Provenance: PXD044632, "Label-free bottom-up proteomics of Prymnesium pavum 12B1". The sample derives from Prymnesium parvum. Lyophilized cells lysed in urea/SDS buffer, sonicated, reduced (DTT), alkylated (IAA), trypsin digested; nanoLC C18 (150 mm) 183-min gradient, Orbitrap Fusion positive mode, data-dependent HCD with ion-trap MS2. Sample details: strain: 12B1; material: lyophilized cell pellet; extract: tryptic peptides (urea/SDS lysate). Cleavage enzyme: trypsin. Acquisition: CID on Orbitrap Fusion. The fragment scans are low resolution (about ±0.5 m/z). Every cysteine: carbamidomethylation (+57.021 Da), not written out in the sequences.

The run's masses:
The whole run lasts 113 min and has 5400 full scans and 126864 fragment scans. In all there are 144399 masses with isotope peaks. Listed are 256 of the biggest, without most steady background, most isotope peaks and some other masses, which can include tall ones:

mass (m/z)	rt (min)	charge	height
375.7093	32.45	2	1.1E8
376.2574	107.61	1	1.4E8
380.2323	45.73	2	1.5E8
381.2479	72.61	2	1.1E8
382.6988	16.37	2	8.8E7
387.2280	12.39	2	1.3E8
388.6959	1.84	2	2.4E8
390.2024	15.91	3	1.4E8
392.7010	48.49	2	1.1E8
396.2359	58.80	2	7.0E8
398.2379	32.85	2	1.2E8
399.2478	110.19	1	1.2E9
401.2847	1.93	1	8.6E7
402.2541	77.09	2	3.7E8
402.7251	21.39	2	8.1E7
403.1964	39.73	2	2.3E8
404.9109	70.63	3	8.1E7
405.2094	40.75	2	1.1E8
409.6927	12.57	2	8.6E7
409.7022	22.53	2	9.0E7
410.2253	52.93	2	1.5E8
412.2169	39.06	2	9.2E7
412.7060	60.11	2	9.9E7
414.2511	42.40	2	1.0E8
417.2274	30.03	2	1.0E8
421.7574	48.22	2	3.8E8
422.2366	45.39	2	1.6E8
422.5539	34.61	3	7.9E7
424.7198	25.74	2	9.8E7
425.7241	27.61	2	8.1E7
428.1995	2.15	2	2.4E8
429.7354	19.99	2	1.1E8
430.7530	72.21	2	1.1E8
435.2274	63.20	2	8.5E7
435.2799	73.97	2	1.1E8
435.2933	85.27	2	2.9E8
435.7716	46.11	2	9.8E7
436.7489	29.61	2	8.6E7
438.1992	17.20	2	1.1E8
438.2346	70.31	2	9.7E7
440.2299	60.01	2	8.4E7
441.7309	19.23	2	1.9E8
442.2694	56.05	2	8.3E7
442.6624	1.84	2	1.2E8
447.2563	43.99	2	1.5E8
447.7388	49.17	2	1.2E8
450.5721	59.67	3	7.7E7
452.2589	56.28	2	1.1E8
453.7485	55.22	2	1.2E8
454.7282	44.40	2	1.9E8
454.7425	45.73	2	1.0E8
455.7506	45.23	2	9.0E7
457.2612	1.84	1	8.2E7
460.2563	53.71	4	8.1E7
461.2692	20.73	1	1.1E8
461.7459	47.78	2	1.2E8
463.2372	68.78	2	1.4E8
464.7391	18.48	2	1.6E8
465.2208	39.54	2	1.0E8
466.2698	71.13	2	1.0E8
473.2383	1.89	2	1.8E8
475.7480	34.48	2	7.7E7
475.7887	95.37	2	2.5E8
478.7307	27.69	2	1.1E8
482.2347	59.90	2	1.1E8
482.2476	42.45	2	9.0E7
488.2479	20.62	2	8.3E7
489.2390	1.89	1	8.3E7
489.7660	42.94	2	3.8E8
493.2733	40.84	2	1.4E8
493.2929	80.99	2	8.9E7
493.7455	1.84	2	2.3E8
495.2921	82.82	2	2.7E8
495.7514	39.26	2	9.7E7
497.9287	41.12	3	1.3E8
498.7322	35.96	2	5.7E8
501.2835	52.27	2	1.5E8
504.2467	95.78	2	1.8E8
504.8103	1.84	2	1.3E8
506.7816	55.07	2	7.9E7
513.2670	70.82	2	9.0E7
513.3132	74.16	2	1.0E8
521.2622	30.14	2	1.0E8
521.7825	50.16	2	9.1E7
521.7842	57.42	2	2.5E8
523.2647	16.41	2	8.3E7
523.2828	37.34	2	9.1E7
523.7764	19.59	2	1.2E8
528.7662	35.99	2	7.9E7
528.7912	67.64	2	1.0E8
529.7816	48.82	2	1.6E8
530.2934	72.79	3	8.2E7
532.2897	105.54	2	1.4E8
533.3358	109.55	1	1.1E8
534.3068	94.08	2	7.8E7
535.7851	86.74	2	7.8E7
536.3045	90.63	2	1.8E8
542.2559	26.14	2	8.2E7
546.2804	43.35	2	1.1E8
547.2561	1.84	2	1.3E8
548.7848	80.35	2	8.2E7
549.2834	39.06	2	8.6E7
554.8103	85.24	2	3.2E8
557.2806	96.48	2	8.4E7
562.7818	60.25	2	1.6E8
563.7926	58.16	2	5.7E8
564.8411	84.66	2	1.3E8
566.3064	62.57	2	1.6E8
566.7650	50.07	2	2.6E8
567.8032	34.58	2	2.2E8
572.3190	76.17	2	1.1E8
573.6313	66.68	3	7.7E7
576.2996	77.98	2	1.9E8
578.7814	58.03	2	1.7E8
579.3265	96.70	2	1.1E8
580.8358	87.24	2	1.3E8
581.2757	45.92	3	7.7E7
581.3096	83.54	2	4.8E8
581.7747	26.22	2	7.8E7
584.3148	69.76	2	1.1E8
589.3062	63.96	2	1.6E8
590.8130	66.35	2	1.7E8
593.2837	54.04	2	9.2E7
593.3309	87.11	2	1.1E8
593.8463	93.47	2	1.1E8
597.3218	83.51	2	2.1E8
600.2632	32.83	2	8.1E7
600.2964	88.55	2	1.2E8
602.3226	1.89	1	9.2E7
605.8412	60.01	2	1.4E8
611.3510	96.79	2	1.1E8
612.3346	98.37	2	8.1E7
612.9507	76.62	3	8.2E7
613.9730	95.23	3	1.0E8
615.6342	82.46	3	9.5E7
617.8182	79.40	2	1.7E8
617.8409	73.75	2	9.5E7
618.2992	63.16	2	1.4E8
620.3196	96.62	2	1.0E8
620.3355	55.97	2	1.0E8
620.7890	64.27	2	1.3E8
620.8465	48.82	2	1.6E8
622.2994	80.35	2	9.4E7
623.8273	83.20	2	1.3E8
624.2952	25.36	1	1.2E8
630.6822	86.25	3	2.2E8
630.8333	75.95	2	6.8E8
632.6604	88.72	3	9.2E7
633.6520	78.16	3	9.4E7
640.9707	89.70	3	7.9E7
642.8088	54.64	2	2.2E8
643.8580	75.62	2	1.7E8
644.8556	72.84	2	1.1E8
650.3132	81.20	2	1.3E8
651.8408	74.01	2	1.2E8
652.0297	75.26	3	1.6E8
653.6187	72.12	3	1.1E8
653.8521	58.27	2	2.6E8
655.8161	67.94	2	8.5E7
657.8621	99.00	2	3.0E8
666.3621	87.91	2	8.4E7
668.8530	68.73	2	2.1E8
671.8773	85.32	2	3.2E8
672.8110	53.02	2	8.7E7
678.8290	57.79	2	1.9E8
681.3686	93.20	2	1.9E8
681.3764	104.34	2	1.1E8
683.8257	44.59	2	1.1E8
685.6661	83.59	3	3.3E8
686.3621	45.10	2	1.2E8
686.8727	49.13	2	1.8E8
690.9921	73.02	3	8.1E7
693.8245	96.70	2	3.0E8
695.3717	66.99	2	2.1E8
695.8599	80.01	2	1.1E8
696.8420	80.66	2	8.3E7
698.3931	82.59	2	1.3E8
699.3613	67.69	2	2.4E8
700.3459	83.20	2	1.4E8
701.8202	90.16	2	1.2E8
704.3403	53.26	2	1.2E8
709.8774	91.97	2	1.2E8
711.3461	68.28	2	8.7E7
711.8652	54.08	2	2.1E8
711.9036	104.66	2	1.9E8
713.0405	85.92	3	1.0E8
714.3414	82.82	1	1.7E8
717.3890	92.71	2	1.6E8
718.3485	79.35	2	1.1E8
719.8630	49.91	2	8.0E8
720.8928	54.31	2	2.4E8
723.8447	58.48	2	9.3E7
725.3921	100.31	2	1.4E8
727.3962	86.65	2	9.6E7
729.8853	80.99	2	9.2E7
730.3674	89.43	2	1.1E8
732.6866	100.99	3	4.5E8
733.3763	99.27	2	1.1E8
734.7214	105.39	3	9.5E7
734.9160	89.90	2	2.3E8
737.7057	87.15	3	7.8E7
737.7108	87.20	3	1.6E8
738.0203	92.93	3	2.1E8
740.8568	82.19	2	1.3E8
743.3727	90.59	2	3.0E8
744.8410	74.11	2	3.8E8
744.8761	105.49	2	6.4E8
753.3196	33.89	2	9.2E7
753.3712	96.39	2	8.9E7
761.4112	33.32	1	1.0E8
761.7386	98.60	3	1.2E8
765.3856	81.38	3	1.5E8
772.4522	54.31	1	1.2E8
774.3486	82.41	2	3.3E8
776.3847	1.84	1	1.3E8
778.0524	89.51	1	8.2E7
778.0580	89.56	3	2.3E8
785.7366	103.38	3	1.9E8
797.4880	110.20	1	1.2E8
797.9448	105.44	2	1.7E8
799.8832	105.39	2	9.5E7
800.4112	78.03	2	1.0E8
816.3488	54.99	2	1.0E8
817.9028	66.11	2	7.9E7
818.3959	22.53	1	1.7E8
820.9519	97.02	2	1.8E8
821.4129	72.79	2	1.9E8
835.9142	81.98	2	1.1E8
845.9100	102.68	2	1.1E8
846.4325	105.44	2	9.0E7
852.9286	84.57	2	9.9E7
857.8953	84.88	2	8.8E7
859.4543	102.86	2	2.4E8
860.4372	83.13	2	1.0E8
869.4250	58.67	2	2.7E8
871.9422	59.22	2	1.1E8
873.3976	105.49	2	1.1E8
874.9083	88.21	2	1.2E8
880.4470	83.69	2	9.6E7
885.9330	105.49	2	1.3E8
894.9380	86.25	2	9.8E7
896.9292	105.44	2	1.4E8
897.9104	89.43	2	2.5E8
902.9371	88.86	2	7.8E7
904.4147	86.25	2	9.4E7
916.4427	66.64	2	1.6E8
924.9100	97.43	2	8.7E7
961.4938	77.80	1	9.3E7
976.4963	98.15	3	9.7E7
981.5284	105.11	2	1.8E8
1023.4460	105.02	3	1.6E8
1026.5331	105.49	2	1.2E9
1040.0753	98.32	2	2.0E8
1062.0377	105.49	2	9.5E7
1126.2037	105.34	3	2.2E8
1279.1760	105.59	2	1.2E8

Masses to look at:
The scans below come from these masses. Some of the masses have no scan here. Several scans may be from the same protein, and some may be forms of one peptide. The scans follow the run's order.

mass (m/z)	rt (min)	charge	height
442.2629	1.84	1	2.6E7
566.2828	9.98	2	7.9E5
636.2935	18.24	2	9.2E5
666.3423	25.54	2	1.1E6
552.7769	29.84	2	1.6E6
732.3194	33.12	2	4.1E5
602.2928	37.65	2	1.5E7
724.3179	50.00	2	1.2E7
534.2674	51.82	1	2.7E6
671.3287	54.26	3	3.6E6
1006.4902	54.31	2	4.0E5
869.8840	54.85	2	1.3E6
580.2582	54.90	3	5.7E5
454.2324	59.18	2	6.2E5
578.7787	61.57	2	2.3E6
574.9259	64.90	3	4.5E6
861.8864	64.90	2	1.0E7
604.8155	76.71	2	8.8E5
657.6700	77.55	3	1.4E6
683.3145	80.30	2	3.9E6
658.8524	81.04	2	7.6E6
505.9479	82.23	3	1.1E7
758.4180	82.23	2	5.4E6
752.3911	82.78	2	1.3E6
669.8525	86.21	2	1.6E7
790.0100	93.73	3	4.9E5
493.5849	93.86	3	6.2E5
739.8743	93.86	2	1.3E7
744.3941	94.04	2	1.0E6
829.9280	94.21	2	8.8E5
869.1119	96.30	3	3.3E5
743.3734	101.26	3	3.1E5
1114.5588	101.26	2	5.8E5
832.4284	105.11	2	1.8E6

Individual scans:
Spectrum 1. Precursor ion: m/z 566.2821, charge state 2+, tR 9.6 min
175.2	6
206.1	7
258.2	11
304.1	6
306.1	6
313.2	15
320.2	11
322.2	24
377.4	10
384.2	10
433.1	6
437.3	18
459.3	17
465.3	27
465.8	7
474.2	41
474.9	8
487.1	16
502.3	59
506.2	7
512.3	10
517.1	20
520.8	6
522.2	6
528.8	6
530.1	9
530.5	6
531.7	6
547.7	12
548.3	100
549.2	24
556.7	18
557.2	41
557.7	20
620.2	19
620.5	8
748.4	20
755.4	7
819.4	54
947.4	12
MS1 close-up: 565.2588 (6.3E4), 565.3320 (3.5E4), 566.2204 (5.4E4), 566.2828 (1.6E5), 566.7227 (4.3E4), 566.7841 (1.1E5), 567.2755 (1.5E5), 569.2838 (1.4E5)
Fragment matches:
| m/z | ion |
|---|---|
| 819.4 | y7 |
| 557.2 | prec-H2O++ |
| 474.2 | y8++ |
| 465.3 | y8-H2O++ |
| 748.4 | y6 |
| 620.2 | y5 |
| 313.2 | b3 |
| 947.4 | y8 |
| 258.2 | y2-H2O |
| 512.3 | b5 |
| 384.2 | b4 |
| 377.4 | y3 |
| 755.4 | b7 |
| 506.2 | y4 |
Candidate: LAQAQNETEK
Conf.: 0.99

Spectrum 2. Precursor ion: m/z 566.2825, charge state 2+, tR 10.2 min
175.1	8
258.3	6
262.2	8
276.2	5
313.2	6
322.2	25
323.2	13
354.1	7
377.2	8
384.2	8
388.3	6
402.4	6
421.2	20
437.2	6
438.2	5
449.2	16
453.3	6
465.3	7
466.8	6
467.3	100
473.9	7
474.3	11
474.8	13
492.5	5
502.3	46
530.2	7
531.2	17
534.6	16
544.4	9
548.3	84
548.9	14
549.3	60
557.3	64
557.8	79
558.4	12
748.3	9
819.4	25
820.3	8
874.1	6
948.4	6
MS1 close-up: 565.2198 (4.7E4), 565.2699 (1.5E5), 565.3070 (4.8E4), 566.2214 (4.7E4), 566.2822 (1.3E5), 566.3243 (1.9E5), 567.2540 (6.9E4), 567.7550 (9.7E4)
Same precursor as scan 1. Shared peaks include scan 1's b3, b4, y3, y6, y7 and y8++.
Fragment matches:
| m/z | ion |
|---|---|
| 557.3 | prec-H2O++ |
| 819.4 | y7 |
| 474.3 | y8++ |
| 748.3 | y6 |
| 820.3 | y7 isotope |
| 377.2 | y3 |
| 384.2 | b4 |
| 465.3 | y8-H2O++ |
| 313.2 | b3 |
| 258.3 | y2-H2O |
| 276.2 | y2 |
Candidate: LAQAQNETEK
Conf.: 0.99

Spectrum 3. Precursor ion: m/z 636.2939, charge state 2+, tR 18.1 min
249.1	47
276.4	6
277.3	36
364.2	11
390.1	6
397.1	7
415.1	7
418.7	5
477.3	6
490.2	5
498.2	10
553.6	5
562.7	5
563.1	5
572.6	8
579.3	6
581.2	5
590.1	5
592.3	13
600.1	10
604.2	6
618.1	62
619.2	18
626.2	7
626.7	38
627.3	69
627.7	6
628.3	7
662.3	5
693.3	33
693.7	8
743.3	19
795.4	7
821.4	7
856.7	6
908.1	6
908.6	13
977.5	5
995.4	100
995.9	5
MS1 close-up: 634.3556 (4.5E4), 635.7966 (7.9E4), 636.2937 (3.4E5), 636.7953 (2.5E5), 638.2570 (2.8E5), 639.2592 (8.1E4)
Fragment matches:
| m/z | ion |
|---|---|
| 995.4 | y9 |
| 627.3 | prec-H2O++ |
| 249.1 | a2 |
| 277.3 | b2 |
| 693.3 | y6 |
| 592.3 | y5 |
| 908.6 | y8 |
| 364.2 | b3 |
| 498.2 | y9++ |
| 795.4 | b7 |
| 821.4 | y7 |
| 579.3 | b5 |
| 477.3 | y4 |
| 390.1 | y3 |
| 977.5 | y9-H2O |
| 662.3 | b6-H2O |
Candidate: YISSQTDSNTR
Conf.: 0.99

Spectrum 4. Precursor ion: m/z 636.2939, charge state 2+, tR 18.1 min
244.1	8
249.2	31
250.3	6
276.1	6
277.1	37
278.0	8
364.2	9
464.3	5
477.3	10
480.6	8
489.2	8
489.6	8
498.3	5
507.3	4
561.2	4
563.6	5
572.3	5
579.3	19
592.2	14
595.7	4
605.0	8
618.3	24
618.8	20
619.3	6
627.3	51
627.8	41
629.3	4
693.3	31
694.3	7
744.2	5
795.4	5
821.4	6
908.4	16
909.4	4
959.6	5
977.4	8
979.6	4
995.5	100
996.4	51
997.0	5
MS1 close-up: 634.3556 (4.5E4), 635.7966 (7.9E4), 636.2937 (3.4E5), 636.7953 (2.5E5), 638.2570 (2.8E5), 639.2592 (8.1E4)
Same precursor as scan 3 and at about the same time. Recurring here: scan 3's b7, y4, y5, y6, y7, y8, y9 and y9++.
Fragment matches:
| m/z | ion |
|---|---|
| 995.5 | y9 |
| 627.3 | prec-H2O++ |
| 277.1 | b2 |
| 693.3 | y6 |
| 249.2 | a2 |
| 579.3 | b5 |
| 908.4 | y8 |
| 592.2 | y5 |
| 477.3 | y4 |
| 364.2 | b3 |
| 977.4 | y9-H2O |
| 489.2 | y9-H2O++ |
| 694.3 | y6 isotope |
| 821.4 | y7 |
| 276.1 | y2 |
| 498.3 | y9++ |
| 795.4 | b7 |
| 561.2 | b5-H2O |
| 909.4 | y8 isotope |
Candidate: YISSQTDSNTR
Conf.: 0.99

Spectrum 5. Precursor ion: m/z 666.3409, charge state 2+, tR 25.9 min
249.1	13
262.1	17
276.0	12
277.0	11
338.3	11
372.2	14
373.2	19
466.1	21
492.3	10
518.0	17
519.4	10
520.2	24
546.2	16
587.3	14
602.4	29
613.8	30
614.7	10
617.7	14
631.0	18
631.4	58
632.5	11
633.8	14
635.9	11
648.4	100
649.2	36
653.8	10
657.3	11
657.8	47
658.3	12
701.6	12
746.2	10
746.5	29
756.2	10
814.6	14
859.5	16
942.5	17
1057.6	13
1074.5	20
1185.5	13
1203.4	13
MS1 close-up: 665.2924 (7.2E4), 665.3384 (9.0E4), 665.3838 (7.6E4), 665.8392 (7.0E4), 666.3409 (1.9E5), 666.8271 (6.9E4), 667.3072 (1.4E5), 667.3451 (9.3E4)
Fragment matches:
| m/z | ion |
|---|---|
| 631.4 | y5 |
| 657.8 | prec-H2O++ |
| 602.4 | y10++ |
| 746.5 | y6 |
| 1074.5 | y9 |
| 373.2 | y3-NH3 |
| 518.0 | y4 |
| 942.5 | b8 |
| 262.1 | y2 |
| 859.5 | y7 |
| 372.2 | y3-H2O |
| 814.6 | b7 |
| 1057.6 | y9-NH3 |
| 1203.4 | y10 |
| 1185.5 | b10 |
| 632.5 | y5 isotope |
Candidate: KEQSIDLQQDK
Conf.: 0.99

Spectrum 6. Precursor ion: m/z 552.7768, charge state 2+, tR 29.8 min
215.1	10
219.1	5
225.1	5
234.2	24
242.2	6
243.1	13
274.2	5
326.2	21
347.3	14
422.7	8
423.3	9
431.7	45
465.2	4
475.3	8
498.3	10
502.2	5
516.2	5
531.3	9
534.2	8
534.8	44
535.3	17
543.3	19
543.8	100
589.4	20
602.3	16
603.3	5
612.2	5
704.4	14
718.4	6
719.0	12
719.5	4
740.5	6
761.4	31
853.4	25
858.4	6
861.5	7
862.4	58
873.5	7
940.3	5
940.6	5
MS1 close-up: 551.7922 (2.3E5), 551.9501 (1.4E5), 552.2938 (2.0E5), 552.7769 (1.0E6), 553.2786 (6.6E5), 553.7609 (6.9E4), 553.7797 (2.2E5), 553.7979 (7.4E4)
Fragment matches:
| m/z | ion |
|---|---|
| 543.8 | prec-H2O++ |
| 862.4 | y8 |
| 431.7 | y8++ |
| 761.4 | y7 |
| 853.4 | b8-H2O |
| 234.2 | y2 |
| 326.2 | b3-H2O |
| 589.4 | y5 |
| 602.3 | a6 |
| 347.3 | y3 |
| 704.4 | y6 |
| 243.1 | b2 |
| 498.3 | b5-H2O |
| 215.1 | a2 |
| 475.3 | y4 |
| 422.7 | y8-H2O++ |
| 225.1 | b2-H2O |
| 940.6 | b9-H2O |
| 516.2 | b5 |
| 612.2 | b6-H2O |
Candidate: ELTGDNQLSK
Conf.: 0.99

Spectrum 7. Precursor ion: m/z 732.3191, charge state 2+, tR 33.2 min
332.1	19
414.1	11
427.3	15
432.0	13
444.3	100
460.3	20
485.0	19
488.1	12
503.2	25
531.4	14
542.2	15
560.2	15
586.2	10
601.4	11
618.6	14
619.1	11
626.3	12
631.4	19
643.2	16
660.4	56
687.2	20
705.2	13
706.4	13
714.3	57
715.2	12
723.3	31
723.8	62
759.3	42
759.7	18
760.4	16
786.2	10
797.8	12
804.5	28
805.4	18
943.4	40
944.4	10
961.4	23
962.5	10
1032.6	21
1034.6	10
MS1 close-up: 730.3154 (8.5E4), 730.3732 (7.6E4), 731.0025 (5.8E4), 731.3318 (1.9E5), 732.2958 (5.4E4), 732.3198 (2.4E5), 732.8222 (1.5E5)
Fragment matches:
| m/z | ion |
|---|---|
| 723.8 | prec-H2O++ |
| 660.4 | y6 |
| 759.3 | y7 |
| 804.5 | b8 |
| 503.2 | b6 |
| 961.4 | y8 |
| 1032.6 | y9 |
| 687.2 | b7-H2O |
| 460.3 | y4 |
| 332.1 | y3 |
| 631.4 | y12++ |
| 805.4 | b8 isotope |
| 531.4 | y5 |
| 432.0 | b5 |
| 705.2 | b7 |
| 414.1 | b5-H2O |
| 962.5 | y8 isotope |
| 786.2 | b8-H2O |
Candidate: SDGGDAW[Oxidation]VEAQGQK
Conf.: 0.90

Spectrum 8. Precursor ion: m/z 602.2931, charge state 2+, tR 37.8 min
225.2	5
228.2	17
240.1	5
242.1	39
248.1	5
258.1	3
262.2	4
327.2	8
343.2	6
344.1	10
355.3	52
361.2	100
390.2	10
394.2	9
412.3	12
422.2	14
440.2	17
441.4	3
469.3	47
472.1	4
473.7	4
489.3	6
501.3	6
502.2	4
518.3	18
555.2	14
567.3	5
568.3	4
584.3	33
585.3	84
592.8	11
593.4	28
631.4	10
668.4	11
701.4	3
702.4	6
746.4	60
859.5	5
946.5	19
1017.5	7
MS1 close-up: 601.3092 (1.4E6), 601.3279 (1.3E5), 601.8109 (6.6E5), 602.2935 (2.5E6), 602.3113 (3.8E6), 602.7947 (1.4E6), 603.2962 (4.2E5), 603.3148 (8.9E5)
Against scan 5, the neutral mass is about 128.10 Da lighter. Shared peaks include that scan's y2, y4, y5, y6 and y7. Moved by the same mass: scan 5's y9 to 946.5 (y8 here).
Fragment matches:
| m/z | ion |
|---|---|
| 746.4 | y6 |
| 593.4 | prec-H2O++ |
| 946.5 | y8 |
| 518.3 | y4 |
| 440.2 | b4-H2O |
| 555.2 | b5-H2O |
| 668.4 | b6-H2O |
| 631.4 | y5 |
| 390.2 | y3 |
| 327.2 | b3-H2O |
| 501.3 | y4-NH3 |
| 240.1 | b2-H2O |
| 859.5 | y7 |
| 473.7 | y8++ |
| 262.2 | y2 |
| 258.1 | b2 |
Candidate: EQSIDLQQDK
Conf.: 0.99

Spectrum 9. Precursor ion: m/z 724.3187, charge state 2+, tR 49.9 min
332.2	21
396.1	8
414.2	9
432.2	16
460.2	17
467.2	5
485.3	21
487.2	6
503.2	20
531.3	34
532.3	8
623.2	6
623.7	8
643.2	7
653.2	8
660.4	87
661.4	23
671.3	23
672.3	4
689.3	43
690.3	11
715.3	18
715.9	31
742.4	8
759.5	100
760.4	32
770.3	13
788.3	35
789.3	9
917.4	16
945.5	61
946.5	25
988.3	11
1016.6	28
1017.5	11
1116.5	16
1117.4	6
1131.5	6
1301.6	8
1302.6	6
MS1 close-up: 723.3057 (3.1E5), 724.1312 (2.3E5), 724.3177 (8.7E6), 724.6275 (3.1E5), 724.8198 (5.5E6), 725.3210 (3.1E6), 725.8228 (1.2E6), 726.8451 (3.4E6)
Against scan 7, this peptide measures about 16.00 Da lighter. The peaks in common include scan 7's b5, b6, y3, y4, y5, y6 and y7. Shifted by that mass: that scan's b7 to 689.3, b8 to 788.3, y8 to 945.5, y9 to 1016.6.
Fragment matches:
| m/z | ion |
|---|---|
| 759.5 | y7 |
| 660.4 | y6 |
| 945.5 | y8 |
| 689.3 | b7 |
| 788.3 | b8 |
| 531.3 | y5 |
| 760.4 | y7 isotope |
| 1016.6 | y9 |
| 946.5 | y8 isotope |
| 661.4 | y6 isotope |
| 671.3 | b7-H2O |
| 332.2 | y3 |
| 485.3 | b6-H2O |
| 503.2 | b6 |
| 715.3 | prec-H2O++ |
| 460.2 | y4 |
| 1116.5 | b11 |
| 432.2 | b5 |
| 917.4 | b9 |
| 770.3 | b8-H2O |
| 1017.5 | y9 isotope |
| 988.3 | b10 |
| 690.3 | b7 isotope |
| 414.2 | b5-H2O |
| 789.3 | b8 isotope |
| 1301.6 | b13 |
| 742.4 | y7-NH3 |
| 532.3 | y5 isotope |
| 643.2 | y6-NH3 |
| 1302.6 | b13 isotope |
| 1117.4 | b11 isotope |
| 1131.5 | y10 |
| 672.3 | b7-H2O isotope |
Candidate: SDGGDAWVEAQGQK
Conf.: 0.99

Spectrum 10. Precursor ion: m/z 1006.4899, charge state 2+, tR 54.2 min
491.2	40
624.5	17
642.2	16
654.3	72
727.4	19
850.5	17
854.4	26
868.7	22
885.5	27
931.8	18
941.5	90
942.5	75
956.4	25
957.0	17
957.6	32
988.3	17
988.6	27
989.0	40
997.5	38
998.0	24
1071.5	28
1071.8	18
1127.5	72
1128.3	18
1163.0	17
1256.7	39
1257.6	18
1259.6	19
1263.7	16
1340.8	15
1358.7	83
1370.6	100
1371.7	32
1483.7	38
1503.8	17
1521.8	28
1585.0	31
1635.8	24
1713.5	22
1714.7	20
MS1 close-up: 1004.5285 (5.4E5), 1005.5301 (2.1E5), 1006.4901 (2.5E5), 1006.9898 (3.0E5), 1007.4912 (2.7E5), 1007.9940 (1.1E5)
Fragment matches:
| m/z | ion |
|---|---|
| 1370.6 | y12 |
| 941.5 | y8 |
| 1358.7 | b13 |
| 654.3 | y5 |
| 1127.5 | y10 |
| 491.2 | y4 |
| 1256.7 | y11 |
| 997.5 | prec-H2O++ |
| 1483.7 | y13 |
| 1371.7 | y12 isotope |
| 1585.0 | y14 |
| 1071.5 | b10 |
| 1521.8 | b14 |
| 885.5 | b8 |
| 854.4 | y7 |
| 956.4 | b9 |
| 1635.8 | b15 |
| 1259.6 | b12 |
| 1257.6 | y11 isotope |
| 624.5 | b6-H2O |
| 1503.8 | b14-H2O |
| 1340.8 | b13-H2O |
Candidate: AKVETLNEADSTVYNTEK
Conf.: 0.99

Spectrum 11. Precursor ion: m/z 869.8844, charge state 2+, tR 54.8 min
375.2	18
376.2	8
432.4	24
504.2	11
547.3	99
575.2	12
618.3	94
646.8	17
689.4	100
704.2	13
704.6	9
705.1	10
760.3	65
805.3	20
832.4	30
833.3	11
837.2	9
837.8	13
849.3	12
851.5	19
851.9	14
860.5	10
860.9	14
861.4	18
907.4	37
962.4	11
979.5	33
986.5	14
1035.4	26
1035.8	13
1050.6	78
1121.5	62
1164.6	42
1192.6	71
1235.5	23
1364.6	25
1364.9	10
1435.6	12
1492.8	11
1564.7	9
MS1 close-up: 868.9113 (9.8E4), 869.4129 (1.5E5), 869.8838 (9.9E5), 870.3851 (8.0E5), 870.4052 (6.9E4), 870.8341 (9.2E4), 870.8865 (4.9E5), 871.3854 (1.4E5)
Fragment matches:
| m/z | ion |
|---|---|
| 689.4 | y6 |
| 547.3 | y4 |
| 618.3 | y5 |
| 1050.6 | b9 |
| 1192.6 | b11 |
| 760.3 | y7 |
| 1121.5 | b10 |
| 1164.6 | y10 |
| 907.4 | y8 |
| 979.5 | b8 |
| 832.4 | b7 |
| 1035.4 | y9 |
| 1364.6 | y12 |
| 432.4 | y3 |
| 1235.5 | y11 |
| 375.2 | b3 |
| 860.9 | prec-H2O++ |
| 704.2 | b6 |
| 575.2 | b5 |
| 1435.6 | b13 |
| 1492.8 | y13 |
| 962.4 | b8-NH3 |
| 504.2 | b4 |
| 833.3 | b7 isotope |
| 1564.7 | b14 |
Candidate: M[Oxidation]VQEAEQFAAADQER
Conf.: 0.99

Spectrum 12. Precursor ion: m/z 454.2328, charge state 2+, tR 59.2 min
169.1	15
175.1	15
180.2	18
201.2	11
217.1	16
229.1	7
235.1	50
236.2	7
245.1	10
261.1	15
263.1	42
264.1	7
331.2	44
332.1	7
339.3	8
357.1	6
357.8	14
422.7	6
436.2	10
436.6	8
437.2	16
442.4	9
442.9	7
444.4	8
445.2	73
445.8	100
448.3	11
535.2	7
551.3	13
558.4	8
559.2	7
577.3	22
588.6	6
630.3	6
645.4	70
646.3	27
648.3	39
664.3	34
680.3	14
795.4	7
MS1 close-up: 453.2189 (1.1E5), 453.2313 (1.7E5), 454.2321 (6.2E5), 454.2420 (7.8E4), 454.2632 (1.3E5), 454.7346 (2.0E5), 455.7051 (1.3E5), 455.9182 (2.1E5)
Fragment matches:
| m/z | ion |
|---|---|
| 445.2 | prec-H2O++ |
| 645.4 | y6 |
| 235.1 | a2 |
| 331.2 | y3 |
| 263.1 | b2 |
| 646.3 | y6 isotope |
| 577.3 | b5 |
| 175.1 | y1 |
| 436.2 | a4 |
| 245.1 | b2-H2O |
| 444.4 | y4 |
| 558.4 | y5 |
Candidate: DFSNIGVR
Conf.: 0.99

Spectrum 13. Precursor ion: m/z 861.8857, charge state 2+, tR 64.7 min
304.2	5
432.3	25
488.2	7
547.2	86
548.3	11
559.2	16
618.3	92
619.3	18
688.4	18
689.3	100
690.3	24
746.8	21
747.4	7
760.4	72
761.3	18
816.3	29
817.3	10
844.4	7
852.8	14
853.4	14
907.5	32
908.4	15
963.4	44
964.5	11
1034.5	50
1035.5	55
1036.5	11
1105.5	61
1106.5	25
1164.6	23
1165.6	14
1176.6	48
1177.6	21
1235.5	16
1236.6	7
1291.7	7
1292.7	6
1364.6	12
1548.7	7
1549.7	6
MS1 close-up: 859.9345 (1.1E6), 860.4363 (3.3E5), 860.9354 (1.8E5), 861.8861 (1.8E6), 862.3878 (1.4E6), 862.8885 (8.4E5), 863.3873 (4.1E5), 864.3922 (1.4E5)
Relative to scan 11, this peptide measures about 16.00 Da lighter. Recurring here: that scan's y5, y6, y7, y8, y9, y10, y11 and y12. Shifted by that mass: scan 11's b4 to 488.2, b5 to 559.2, b6 to 688.4, b7 to 816.3, b8 to 963.4.
Fragment matches:
| m/z | ion |
|---|---|
| 689.3 | y6 |
| 618.3 | y5 |
| 547.2 | y4 |
| 760.4 | y7 |
| 1105.5 | b10 |
| 1035.5 | y9 |
| 1034.5 | b9 |
| 1176.6 | b11 |
| 963.4 | b8 |
| 907.5 | y8 |
| 816.3 | b7 |
| 432.3 | y3 |
| 1106.5 | b10 isotope |
| 690.3 | y6 isotope |
| 1164.6 | y10 |
| 1177.6 | b11 isotope |
| 746.8 | y13++ |
| 619.3 | y5 isotope |
| 761.3 | y7 isotope |
| 688.4 | b6 |
| 1235.5 | y11 |
| 559.2 | b5 |
| 908.4 | y8 isotope |
| 852.8 | prec-H2O++ |
| 1165.6 | y10 isotope |
| 1364.6 | y12 |
| 548.3 | y4 isotope |
| 1036.5 | y9 isotope |
| 964.5 | b8 isotope |
| 817.3 | b7 isotope |
| 1291.7 | b12 |
| 1548.7 | b14 |
| 1236.6 | y11 isotope |
| 488.2 | b4 |
| 1292.7 | b12 isotope |
| 1549.7 | b14 isotope |
| 304.2 | y2 |
Candidate: MVQEAEQFAAADQER
Conf.: 0.99

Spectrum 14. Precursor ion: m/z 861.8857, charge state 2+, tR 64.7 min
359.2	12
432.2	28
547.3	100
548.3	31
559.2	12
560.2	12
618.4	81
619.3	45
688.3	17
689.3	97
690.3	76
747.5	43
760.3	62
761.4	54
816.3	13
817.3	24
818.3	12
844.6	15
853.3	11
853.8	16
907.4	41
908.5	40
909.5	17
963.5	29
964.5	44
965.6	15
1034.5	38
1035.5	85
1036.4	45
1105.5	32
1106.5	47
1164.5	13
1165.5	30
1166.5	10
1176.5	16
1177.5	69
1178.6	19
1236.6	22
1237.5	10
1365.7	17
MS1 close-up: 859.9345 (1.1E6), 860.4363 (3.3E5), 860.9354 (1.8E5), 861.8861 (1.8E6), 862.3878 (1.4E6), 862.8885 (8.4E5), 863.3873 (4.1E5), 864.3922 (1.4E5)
The same precursor as scan 13 and at about the same time. Shared peaks include scan 13's y3, y4, y5, y6, y7, y8, y9 and y10.
Fragment matches:
| m/z | ion |
|---|---|
| 547.3 | y4 |
| 689.3 | y6 |
| 1035.5 | y9 |
| 618.4 | y5 |
| 760.3 | y7 |
| 1036.4 | y9 isotope |
| 907.4 | y8 |
| 1034.5 | b9 |
| 1105.5 | b10 |
| 548.3 | y4 isotope |
| 963.5 | b8 |
| 432.2 | y3 |
| 688.3 | b6 |
| 1176.5 | b11 |
| 816.3 | b7 |
| 1164.5 | y10 |
| 359.2 | b3 |
| 559.2 | b5 |
Candidate: MVQEAEQFAAADQER
Conf.: 0.99

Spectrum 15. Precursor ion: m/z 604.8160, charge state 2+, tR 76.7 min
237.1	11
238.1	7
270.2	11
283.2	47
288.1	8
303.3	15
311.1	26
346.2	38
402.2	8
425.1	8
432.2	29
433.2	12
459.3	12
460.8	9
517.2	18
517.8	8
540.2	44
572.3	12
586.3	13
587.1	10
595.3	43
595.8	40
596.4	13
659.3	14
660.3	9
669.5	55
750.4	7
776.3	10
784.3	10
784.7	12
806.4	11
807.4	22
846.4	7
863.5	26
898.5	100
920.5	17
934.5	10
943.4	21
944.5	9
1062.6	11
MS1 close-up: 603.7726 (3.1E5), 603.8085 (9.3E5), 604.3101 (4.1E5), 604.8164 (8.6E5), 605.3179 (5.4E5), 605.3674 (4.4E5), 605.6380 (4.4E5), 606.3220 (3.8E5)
Fragment matches:
| m/z | ion |
|---|---|
| 898.5 | y8 |
| 669.5 | y6 |
| 283.2 | a2 |
| 540.2 | b4 |
| 595.8 | prec-H2O++ |
| 346.2 | y3 |
| 311.1 | b2 |
| 863.5 | b7 |
| 572.3 | y5 |
| 459.3 | y4 |
| 1062.6 | b9 |
| 784.3 | y7 |
| 934.5 | b8 |
| 425.1 | b3 |
| 846.4 | b7-NH3 |
| 750.4 | b6 |
Candidate: YFNDPLIAQK
Conf.: 0.99

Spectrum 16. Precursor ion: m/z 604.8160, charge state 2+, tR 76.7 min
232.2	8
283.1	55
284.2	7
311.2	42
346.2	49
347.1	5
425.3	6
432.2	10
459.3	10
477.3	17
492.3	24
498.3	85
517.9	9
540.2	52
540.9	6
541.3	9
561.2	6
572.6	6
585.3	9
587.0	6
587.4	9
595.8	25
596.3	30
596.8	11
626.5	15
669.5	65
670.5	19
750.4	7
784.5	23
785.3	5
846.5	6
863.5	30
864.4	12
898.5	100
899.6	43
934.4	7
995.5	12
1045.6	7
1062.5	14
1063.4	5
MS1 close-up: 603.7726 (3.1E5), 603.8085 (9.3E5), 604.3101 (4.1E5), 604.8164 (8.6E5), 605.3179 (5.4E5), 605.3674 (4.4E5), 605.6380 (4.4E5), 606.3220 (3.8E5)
The same precursor as scan 15 and at about the same time. Shared peaks include that scan's b7, b8, b9, y3, y4, y6, y7 and y8.
Fragment matches:
| m/z | ion |
|---|---|
| 898.5 | y8 |
| 669.5 | y6 |
| 283.1 | a2 |
| 540.2 | b4 |
| 346.2 | y3 |
| 899.6 | y8 isotope |
| 311.2 | b2 |
| 596.3 | prec-H2O++ |
| 863.5 | b7 |
| 784.5 | y7 |
| 670.5 | y6 isotope |
| 1062.5 | b9 |
| 864.4 | b7 isotope |
| 459.3 | y4 |
| 934.4 | b8 |
| 750.4 | b6 |
| 425.3 | b3 |
| 846.5 | b7-NH3 |
| 1063.4 | b9 isotope |
Candidate: YFNDPLIAQK
Conf.: 0.99

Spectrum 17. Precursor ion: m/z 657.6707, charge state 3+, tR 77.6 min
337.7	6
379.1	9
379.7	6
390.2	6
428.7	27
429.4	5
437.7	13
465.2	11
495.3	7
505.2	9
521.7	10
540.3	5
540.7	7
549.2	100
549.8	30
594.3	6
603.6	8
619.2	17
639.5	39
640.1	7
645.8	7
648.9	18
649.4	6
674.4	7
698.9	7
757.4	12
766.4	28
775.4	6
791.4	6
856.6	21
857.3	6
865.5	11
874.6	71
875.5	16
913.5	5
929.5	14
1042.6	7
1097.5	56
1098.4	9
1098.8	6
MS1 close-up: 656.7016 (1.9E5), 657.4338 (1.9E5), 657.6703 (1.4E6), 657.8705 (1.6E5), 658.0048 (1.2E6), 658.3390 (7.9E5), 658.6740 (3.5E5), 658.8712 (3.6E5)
Fragment matches:
| m/z | ion |
|---|---|
| 549.2 | y9++ |
| 874.6 | b9 |
| 1097.5 | y9 |
| 766.4 | y6 |
| 428.7 | b9-H2O++ |
| 856.6 | b9-H2O |
| 619.2 | y5 |
| 875.5 | b9 isotope |
| 929.5 | y7 |
| 437.7 | b9++ |
| 757.4 | b8-H2O |
| 465.2 | y7++ |
| 521.7 | b11++ |
| 1098.4 | y9 isotope |
| 505.2 | y4 |
| 603.6 | b12++ |
| 1042.6 | b11 |
| 674.4 | b7 |
| 698.9 | y12++ |
| 649.4 | y11++ |
| 390.2 | y3 |
| 775.4 | b8 |
| 791.4 | b15++ |
| 337.7 | b7++ |
| 594.3 | b12-H2O++ |
| 540.3 | y9-H2O++ |
Candidate: PVAHAVVTVPAYFNDSQR
Conf.: 0.99

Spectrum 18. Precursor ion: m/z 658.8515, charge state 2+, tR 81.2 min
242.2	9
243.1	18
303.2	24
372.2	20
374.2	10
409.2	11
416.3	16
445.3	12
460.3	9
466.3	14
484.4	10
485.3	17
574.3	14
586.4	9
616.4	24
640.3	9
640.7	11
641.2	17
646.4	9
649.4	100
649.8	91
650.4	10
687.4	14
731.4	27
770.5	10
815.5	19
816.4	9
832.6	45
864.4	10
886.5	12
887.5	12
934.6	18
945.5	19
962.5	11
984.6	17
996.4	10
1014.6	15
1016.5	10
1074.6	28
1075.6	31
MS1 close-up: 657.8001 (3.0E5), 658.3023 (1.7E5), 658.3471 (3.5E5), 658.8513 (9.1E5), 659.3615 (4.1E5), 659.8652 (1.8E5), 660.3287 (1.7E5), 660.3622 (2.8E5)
Fragment matches:
| m/z | ion |
|---|---|
| 649.4 | prec-H2O++ |
| 832.6 | y7 |
| 1074.6 | y9 |
| 731.4 | y6 |
| 303.2 | y2 |
| 616.4 | y5 |
| 372.2 | b3 |
| 815.5 | y7-NH3 |
| 945.5 | y8 |
| 243.1 | b2 |
| 485.3 | b4 |
| 416.3 | y3 |
| 1014.6 | b9 |
| 816.4 | y7-NH3 isotope |
| 586.4 | b5 |
Candidate: LEELTDSLIQR
Conf.: 0.99

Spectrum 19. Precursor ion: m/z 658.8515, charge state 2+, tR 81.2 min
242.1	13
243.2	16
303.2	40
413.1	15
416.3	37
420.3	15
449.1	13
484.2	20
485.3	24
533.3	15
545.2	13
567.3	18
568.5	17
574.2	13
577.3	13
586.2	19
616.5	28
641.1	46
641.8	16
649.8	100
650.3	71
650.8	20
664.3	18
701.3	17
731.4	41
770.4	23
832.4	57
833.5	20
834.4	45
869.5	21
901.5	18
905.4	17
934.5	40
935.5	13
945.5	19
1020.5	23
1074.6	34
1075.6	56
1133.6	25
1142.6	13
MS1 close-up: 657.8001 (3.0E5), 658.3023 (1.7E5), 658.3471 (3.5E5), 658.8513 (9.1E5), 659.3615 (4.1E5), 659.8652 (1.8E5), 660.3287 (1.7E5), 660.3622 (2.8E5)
The same precursor as scan 18 and at about the same time. The peaks in common include scan 18's b5, y2, y3, y5, y6, y7, y8 and y9.
Fragment matches:
| m/z | ion |
|---|---|
| 649.8 | prec-H2O++ |
| 832.4 | y7 |
| 731.4 | y6 |
| 303.2 | y2 |
| 416.3 | y3 |
| 1074.6 | y9 |
| 616.5 | y5 |
| 485.3 | b4 |
| 770.4 | b7-H2O |
| 833.5 | y7 isotope |
| 586.2 | b5 |
| 945.5 | y8 |
| 901.5 | b8 |
| 701.3 | b6 |
| 243.2 | b2 |
| 1142.6 | b10 |
Candidate: LEELTDSLIQR
Conf.: 0.99

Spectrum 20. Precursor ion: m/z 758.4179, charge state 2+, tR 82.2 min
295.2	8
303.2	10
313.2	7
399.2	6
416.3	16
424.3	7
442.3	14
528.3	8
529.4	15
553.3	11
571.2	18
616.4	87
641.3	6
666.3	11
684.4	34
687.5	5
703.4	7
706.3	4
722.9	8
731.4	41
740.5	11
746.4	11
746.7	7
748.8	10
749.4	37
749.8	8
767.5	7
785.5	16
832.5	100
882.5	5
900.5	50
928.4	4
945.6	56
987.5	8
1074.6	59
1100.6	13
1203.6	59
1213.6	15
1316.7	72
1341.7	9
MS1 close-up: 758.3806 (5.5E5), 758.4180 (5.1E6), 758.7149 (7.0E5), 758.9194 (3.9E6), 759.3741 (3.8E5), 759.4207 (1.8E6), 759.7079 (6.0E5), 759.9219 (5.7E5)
Against scan 18, this peptide measures about 199.13 Da heavier. Shared peaks include scan 18's y2, y3, y5, y6, y7, y8 and y9. Moved by the same mass: scan 18's b2 to 442.3 (b4 here), b3 to 571.2 (b5 here), b4 to 684.4 (b6 here), b5 to 785.5 (b7 here), b9 to 1213.6 (b11 here).
Fragment matches:
| m/z | ion |
|---|---|
| 832.5 | y7 |
| 616.4 | y5 |
| 1316.7 | y11 |
| 1074.6 | y9 |
| 1203.6 | y10 |
| 945.6 | y8 |
| 900.5 | b8 |
| 731.4 | y6 |
| 749.4 | prec-H2O++ |
| 684.4 | b6 |
| 571.2 | b5 |
| 785.5 | b7 |
| 416.3 | y3 |
| 529.4 | y4 |
| 1213.6 | b11 |
| 442.3 | b4 |
| 1100.6 | b10 |
| 553.3 | b5-H2O |
| 666.3 | b6-H2O |
| 303.2 | y2 |
| 1341.7 | b12 |
| 722.9 | y12++ |
| 295.2 | b3-H2O |
| 987.5 | b9 |
| 313.2 | b3 |
| 767.5 | b7-H2O |
| 424.3 | b4-H2O |
| 399.2 | y3-NH3 |
| 882.5 | b8-H2O |
| 928.4 | y8-NH3 |
Candidate: AKLEELTDSLIQR
Conf.: 0.99

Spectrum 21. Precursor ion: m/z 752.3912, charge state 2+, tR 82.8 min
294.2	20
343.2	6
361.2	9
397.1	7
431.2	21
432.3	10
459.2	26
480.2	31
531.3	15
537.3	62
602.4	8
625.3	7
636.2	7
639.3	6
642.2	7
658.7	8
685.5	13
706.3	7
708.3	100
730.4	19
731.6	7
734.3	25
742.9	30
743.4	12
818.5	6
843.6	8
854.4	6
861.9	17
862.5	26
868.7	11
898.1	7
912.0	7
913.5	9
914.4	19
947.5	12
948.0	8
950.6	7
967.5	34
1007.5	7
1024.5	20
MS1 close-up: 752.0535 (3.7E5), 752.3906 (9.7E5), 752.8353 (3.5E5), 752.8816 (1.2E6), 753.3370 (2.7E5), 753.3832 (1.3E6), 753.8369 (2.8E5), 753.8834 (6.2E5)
Fragment matches:
| m/z | ion |
|---|---|
| 537.3 | y5 |
| 967.5 | b9 |
| 480.2 | y4 |
| 742.9 | prec-H2O++ |
| 862.5 | y8 |
| 1024.5 | b10 |
| 625.3 | b6-NH3 |
| 397.1 | b4-NH3 |
| 642.2 | b6 |
| 1007.5 | b10-NH3 |
| 636.2 | y6 |
| 950.6 | b9-NH3 |
| 343.2 | b3 |
Candidate: NEVAEVILVGGM[Oxidation]TR
Conf.: 0.90

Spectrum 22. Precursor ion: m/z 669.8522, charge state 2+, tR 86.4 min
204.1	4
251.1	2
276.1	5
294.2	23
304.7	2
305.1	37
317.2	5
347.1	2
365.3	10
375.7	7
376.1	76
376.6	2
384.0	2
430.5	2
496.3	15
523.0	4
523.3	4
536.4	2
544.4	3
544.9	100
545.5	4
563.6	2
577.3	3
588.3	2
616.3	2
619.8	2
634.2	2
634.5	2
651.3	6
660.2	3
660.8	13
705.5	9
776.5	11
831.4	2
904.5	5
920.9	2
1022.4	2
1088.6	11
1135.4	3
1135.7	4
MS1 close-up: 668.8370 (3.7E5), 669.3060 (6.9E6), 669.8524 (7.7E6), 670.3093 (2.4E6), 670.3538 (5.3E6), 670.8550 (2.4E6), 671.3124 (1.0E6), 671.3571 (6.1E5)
Fragment matches:
| m/z | ion |
|---|---|
| 544.9 | y11++ |
| 496.3 | y10++ |
| 660.8 | prec-H2O++ |
| 1088.6 | y11 |
| 776.5 | y8 |
| 705.5 | y7 |
| 317.2 | y3 |
| 904.5 | y9 |
| 1135.7 | b11 |
| 204.1 | y2 |
| 577.3 | y5 |
| 616.3 | b6-H2O |
| 588.3 | y12++ |
| 634.2 | b6 |
| 251.1 | b2 |
Candidate: YSPSQAGAFILGK
Conf.: 0.99

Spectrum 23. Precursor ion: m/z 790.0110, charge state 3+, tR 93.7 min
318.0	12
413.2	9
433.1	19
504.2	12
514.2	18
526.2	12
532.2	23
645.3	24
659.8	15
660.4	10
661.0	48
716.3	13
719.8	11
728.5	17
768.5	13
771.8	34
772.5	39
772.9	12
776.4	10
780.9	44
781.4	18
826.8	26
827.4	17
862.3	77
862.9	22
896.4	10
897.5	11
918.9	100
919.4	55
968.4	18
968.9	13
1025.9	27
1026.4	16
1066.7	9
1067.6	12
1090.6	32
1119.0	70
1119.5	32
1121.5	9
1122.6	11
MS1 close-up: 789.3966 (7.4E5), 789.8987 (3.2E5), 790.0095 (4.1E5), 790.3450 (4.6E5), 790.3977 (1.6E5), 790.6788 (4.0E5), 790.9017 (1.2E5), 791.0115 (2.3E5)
Fragment matches:
| m/z | ion |
|---|---|
| 918.9 | y15++ |
| 862.3 | y14++ |
| 1119.0 | y19++ |
| 1090.6 | y18++ |
| 1025.9 | y17++ |
| 826.8 | y13++ |
| 645.3 | b6 or b12++ |
| 532.2 | b5 |
| 433.1 | b4 |
| 968.4 | y16++ |
| 514.2 | b5-H2O |
| 716.3 | b7 |
| 504.2 | a5 |
| 318.0 | b3 |
| 719.8 | y11++ |
| 776.4 | y12++ |
Candidate: MGEDVLATLTEEEERDCENK
Conf.: 0.90

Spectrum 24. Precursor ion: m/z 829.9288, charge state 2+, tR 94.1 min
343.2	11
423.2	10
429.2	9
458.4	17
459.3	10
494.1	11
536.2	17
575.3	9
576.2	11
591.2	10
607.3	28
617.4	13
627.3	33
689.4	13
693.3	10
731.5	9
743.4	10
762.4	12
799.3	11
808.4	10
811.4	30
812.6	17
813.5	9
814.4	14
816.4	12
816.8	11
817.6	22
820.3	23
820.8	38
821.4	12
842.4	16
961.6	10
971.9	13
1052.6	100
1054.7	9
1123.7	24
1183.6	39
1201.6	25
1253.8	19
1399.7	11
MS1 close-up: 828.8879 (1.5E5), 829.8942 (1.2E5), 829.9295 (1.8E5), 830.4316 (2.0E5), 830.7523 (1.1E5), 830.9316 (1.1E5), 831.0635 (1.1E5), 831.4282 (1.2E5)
Fragment matches:
| m/z | ion |
|---|---|
| 1052.6 | y9 |
| 820.8 | prec-H2O++ |
| 607.3 | b5 |
| 1123.7 | y10 |
| 817.6 | b7 |
| 536.2 | b4 |
| 842.4 | y7 |
| 617.4 | y5 |
| 1399.7 | y12 |
| 423.2 | b3 |
Candidate: CVYIAPLPQLAEER
Conf.: 0.90

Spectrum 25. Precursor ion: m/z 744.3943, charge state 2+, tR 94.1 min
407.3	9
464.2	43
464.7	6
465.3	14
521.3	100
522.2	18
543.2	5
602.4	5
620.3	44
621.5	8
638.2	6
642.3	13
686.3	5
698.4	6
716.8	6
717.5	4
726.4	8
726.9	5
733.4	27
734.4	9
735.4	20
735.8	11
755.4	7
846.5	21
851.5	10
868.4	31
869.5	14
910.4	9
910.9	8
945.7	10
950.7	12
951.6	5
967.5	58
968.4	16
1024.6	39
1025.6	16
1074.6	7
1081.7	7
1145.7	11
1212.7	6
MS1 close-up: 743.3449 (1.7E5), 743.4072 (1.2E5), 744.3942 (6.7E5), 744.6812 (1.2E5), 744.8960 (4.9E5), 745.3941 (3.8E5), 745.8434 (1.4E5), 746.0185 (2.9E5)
Relative to scan 21, this peptide measures about 15.99 Da lighter. Recurring here: that scan's b6, b9 and b10. Shifted by that mass: scan 21's y4 to 464.2, y5 to 521.3, y6 to 620.3, y8 to 846.5.
Fragment matches:
| m/z | ion |
|---|---|
| 521.3 | y5 |
| 967.5 | b9 |
| 620.3 | y6 |
| 464.2 | y4 |
| 1024.6 | b10 |
| 868.4 | b8 |
| 733.4 | y7 |
| 846.5 | y8 |
| 735.4 | prec-H2O++ |
| 522.2 | y5 isotope |
| 1025.6 | b10 isotope |
| 968.4 | b9 isotope |
| 869.5 | b8 isotope |
| 642.3 | b6 |
| 1145.7 | y11 |
| 851.5 | b8-NH3 |
| 945.7 | y9 |
| 734.4 | y7 isotope |
| 407.3 | y3 |
| 621.5 | y6 isotope |
| 755.4 | b7 |
| 1081.7 | b11 |
| 1074.6 | y10 |
| 1212.7 | b12 |
| 602.4 | y6-H2O |
| 543.2 | b5 |
Candidate: NEVAEVILVGGMTR
Conf.: 0.99

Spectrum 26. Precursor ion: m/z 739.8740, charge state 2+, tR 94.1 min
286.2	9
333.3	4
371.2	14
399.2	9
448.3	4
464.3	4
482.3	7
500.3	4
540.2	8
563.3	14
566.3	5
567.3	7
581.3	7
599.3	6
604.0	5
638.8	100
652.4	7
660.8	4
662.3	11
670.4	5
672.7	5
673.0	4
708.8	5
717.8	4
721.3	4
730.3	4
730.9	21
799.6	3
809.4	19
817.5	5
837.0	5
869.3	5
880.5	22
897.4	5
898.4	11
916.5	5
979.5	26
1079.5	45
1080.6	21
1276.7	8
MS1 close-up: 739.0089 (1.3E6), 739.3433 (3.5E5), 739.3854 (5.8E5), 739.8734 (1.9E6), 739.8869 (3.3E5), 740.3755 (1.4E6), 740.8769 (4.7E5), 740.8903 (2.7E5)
Fragment matches:
| m/z | ion |
|---|---|
| 638.8 | y12++ |
| 979.5 | y9 |
| 880.5 | y8 |
| 730.9 | prec-H2O++ |
| 809.4 | y7 |
| 563.3 | y5 |
| 662.3 | y6 |
| 898.4 | b9-H2O |
| 652.4 | b7-H2O |
| 482.3 | b5-H2O |
| 581.3 | b6-H2O |
| 599.3 | b6 |
| 670.4 | b7 |
| 916.5 | b9 |
| 817.5 | b8 |
| 500.3 | b5 |
| 448.3 | y4 |
| 333.3 | y3 |
Candidate: TTPSIVAFVDDGTR
Conf.: 0.99

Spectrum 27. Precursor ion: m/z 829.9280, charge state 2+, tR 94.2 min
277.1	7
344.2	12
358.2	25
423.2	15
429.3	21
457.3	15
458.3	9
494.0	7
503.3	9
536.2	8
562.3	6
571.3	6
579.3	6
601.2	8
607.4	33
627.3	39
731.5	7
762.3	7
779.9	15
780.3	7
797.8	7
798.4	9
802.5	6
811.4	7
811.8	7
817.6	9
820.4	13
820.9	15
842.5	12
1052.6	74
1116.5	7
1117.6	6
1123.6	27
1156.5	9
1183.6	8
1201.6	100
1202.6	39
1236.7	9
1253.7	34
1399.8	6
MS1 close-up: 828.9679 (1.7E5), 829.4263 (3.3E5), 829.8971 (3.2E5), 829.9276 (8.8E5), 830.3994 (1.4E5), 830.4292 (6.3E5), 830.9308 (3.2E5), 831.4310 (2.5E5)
The same precursor as scan 24 and at about the same time. The peaks in common include scan 24's b3, b4, b5, b7, y7, y9, y10 and y12.
Fragment matches:
| m/z | ion |
|---|---|
| 1052.6 | y9 |
| 607.4 | b5 |
| 1123.6 | y10 |
| 820.9 | prec-H2O++ |
| 423.2 | b3 |
| 842.5 | y7 |
| 1236.7 | y11 |
| 817.6 | b7 |
| 536.2 | b4 |
| 1399.8 | y12 |
| 562.3 | y10++ |
| 579.3 | a5 |
Candidate: CVYIAPLPQLAEER
Conf.: 0.90

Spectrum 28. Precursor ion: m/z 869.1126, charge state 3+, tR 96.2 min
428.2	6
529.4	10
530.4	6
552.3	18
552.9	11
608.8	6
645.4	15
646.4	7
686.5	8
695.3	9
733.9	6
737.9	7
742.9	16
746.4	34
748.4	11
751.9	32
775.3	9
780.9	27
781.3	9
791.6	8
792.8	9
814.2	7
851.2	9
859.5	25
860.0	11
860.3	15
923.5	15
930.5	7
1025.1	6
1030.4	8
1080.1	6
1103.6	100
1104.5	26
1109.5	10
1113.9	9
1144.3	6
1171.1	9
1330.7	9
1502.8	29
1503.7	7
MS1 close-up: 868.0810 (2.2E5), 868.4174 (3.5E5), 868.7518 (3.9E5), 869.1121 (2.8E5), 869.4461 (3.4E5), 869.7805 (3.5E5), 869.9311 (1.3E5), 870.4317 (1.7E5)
Fragment matches:
| m/z | ion |
|---|---|
| 1103.6 | y11 |
| 746.4 | y8 |
| 751.9 | b15++ |
| 1502.8 | b15 |
| 1104.5 | y11 isotope |
| 859.5 | y9 |
| 552.3 | y11++ |
| 742.9 | b15-H2O++ |
| 645.4 | y7 |
| 1109.5 | b22++ |
| 695.3 | b14++ |
| 1330.7 | y13 |
| 791.6 | b16-H2O++ |
| 686.5 | b14-H2O++ |
| 1503.7 | b15 isotope |
| 930.5 | b18++ |
| 646.4 | y7 isotope |
| 608.8 | y12++ |
Candidate: AKTELSSAGSTEINLPFITADASGPK
Conf.: 0.90

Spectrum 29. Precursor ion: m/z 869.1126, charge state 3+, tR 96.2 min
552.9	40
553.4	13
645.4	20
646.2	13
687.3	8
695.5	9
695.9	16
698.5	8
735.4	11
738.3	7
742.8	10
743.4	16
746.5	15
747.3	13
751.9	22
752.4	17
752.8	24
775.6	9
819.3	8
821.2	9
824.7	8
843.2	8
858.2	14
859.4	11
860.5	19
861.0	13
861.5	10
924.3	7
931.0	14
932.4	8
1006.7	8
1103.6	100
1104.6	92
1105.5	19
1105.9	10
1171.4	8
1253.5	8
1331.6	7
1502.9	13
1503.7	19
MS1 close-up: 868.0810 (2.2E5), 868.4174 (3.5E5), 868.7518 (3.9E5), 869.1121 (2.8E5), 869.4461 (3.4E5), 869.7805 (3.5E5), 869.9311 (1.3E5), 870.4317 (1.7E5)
The same precursor as scan 28 and at about the same time. Shared peaks include scan 28's b14++, b15, b15++, y7, y8, y9 and y11.
Fragment matches:
| m/z | ion |
|---|---|
| 1103.6 | y11 |
| 751.9 | b15++ |
| 645.4 | y7 |
| 743.4 | b15-NH3++ or b15-H2O++ |
| 746.5 | y8 |
| 1502.9 | b15 |
| 859.4 | y9 |
| 695.5 | b14++ |
| 932.4 | b10 |
Candidate: AKTELSSAGSTEINLPFITADASGPK
Conf.: 0.90

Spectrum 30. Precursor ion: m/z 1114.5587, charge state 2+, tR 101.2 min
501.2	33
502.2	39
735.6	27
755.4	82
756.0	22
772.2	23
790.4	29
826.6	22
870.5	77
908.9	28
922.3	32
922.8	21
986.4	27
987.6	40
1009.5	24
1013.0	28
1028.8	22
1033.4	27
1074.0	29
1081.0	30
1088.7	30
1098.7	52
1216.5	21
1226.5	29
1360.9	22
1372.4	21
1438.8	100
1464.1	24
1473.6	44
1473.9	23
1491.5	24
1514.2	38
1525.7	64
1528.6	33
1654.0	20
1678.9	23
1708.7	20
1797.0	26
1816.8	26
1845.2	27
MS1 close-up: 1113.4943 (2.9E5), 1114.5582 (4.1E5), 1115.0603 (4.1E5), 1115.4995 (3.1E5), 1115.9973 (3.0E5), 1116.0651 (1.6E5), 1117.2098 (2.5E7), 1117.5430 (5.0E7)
Fragment matches:
| m/z | ion |
|---|---|
| 1438.8 | y13 |
| 755.4 | y6 |
| 870.5 | y7 |
| 1525.7 | y14 |
| 1473.6 | b15 |
| 790.4 | b8 |
| 908.9 | y17++ |
| 1816.8 | y17 |
| 1797.0 | b18 |
| 772.2 | b8-H2O |
| 1216.5 | b12 |
| 1654.0 | y16 |
Candidate: NPSLYGASPSELAADPLLEQR
Conf.: 0.90

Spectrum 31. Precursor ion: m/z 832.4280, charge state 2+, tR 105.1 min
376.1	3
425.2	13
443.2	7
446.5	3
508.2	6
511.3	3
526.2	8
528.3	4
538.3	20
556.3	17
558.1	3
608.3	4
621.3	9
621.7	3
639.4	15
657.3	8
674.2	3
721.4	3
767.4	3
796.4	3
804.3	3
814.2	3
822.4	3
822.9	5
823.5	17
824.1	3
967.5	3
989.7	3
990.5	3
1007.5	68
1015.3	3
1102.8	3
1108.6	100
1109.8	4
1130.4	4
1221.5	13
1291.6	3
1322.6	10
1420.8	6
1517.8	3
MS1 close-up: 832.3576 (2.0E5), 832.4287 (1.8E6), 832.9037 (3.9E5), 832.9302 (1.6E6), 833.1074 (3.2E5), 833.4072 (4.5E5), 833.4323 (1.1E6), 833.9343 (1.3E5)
Fragment matches:
| m/z | ion |
|---|---|
| 1108.6 | y9 |
| 1007.5 | y8 |
| 538.3 | b5-H2O |
| 556.3 | b5 |
| 823.5 | prec-H2O++ |
| 639.4 | b6-H2O |
| 1221.5 | y10 |
| 425.2 | b4-H2O |
| 1322.6 | y11 |
| 657.3 | b6 |
| 443.2 | b4 |
| 1420.8 | b12 |
| 528.3 | a5 |
| 1109.8 | y9 isotope |
| 1291.6 | b11 |
| 1517.8 | b13 |
Candidate: VELTITPDFQFEPK
Conf.: 0.99

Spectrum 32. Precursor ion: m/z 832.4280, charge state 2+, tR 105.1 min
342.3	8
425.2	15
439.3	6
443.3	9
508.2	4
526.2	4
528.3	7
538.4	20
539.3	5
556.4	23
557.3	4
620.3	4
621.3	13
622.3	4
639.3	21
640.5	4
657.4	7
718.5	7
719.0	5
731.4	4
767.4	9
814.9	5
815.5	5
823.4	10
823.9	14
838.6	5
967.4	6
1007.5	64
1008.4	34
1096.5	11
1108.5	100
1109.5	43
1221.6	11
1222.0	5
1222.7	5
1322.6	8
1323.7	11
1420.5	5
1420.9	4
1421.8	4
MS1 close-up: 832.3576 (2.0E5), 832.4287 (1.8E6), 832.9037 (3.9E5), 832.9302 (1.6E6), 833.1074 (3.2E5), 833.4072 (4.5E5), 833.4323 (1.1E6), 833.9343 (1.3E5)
Same precursor as scan 31 and at about the same time. Recurring here: that scan's b4, b5, b6, y8, y9, y10 and y11.
Fragment matches:
| m/z | ion |
|---|---|
| 1108.5 | y9 |
| 1007.5 | y8 |
| 1109.5 | y9 isotope |
| 1008.4 | y8 isotope |
| 556.4 | b5 |
| 639.3 | b6-H2O |
| 538.4 | b5-H2O |
| 425.2 | b4-H2O |
| 1221.6 | y10 |
| 823.4 | prec-H2O++ |
| 443.3 | b4 |
| 342.3 | b3 |
| 1322.6 | y11 |
| 718.5 | y12++ |
| 528.3 | a5 |
| 657.4 | b6 |
| 557.3 | b5 isotope |
| 640.5 | b6-H2O isotope |
Candidate: VELTITPDFQFEPK
Conf.: 0.90

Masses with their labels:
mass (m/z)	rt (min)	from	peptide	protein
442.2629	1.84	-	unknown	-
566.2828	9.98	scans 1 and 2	LAQAQNETEK	RNA helicase (A0AB34K638)
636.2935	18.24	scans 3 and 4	YISSQTDSNTR	RNA helicase (A0AB34K638)
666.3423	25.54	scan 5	KEQSIDLQQDK	Uncharacterized protein (A0AB34K312)
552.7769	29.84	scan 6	ELTGDNQLSK	RNA helicase (A0AB34K638)
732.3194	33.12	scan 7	SDGGDAW[Oxidation]VEAQGQK	Uncharacterized protein (A0AB34K312)
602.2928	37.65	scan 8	EQSIDLQQDK	Uncharacterized protein (A0AB34K312)
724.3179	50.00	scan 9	SDGGDAWVEAQGQK	Uncharacterized protein (A0AB34K312)
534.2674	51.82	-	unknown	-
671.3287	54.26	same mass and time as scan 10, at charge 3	AKVETLNEADSTVYNTEK	Uncharacterized protein (A0AB34K312)
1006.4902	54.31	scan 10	AKVETLNEADSTVYNTEK	Uncharacterized protein (A0AB34K312)
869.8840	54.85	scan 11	M[Oxidation]VQEAEQFAAADQER	Uncharacterized protein (A0AB34K312)
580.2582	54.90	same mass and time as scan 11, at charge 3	M[Oxidation]VQEAEQFAAADQER	Uncharacterized protein (A0AB34K312)
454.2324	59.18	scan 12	DFSNIGVR	RNA helicase (A0AB34K638)
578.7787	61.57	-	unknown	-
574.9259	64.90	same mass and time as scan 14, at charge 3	MVQEAEQFAAADQER	Uncharacterized protein (A0AB34K312)
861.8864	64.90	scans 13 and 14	MVQEAEQFAAADQER	Uncharacterized protein (A0AB34K312)
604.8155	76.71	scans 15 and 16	YFNDPLIAQK	RNA helicase (A0AB34K638)
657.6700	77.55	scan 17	PVAHAVVTVPAYFNDSQR	Uncharacterized protein (A0AB34K312)
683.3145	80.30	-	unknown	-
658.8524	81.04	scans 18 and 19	LEELTDSLIQR	Uncharacterized protein (A0AB34K312)
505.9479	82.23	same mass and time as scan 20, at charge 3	AKLEELTDSLIQR	Uncharacterized protein (A0AB34K312)
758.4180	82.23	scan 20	AKLEELTDSLIQR	Uncharacterized protein (A0AB34K312)
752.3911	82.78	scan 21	NEVAEVILVGGM[Oxidation]TR	Uncharacterized protein (A0AB34K312)
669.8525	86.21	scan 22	YSPSQAGAFILGK	Uncharacterized protein (A0AB34K312)
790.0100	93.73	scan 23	MGEDVLATLTEEEERDCENK	RNA helicase (A0AB34K638)
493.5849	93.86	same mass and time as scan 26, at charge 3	TTPSIVAFVDDGTR	Uncharacterized protein (A0AB34K312)
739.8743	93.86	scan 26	TTPSIVAFVDDGTR	Uncharacterized protein (A0AB34K312)
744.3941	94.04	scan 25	NEVAEVILVGGMTR	Uncharacterized protein (A0AB34K312)
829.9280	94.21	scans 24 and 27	CVYIAPLPQLAEER	RNA helicase (A0AB34K638)
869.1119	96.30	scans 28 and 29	AKTELSSAGSTEINLPFITADASGPK	Uncharacterized protein (A0AB34K312)
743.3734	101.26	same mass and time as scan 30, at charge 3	NPSLYGASPSELAADPLLEQR	RNA helicase (A0AB34K638)
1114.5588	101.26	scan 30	NPSLYGASPSELAADPLLEQR	RNA helicase (A0AB34K638)
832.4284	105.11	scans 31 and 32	VELTITPDFQFEPK	RNA helicase (A0AB34K638)

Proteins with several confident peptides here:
- Scans 1, 2, 3, 4, 6, 12, 15, 16, 23, 24, 27, 30, 31 and 32: 9 peptides of RNA helicase (AB1Y20_000349, A0AB34K638). These scans cover residues 307-336, 365-374, 614-623, 982-1002, 1073-1080, 1250-1263, 1424-1437 and 1523-1533 of its 2193 residues.
- Scans 5, 7, 8, 9, 10, 11, 13, 14, 17, 18, 19, 20, 21, 22, 25, 26, 28 and 29: 12 peptides of Uncharacterized protein (AB1Y20_008912, A0AB34K312). These scans cover residues 73-86, 134-160, 172-189, 279-289, 302-327, 336-348, 365-378, 548-562 and 564-581 of its 664 residues.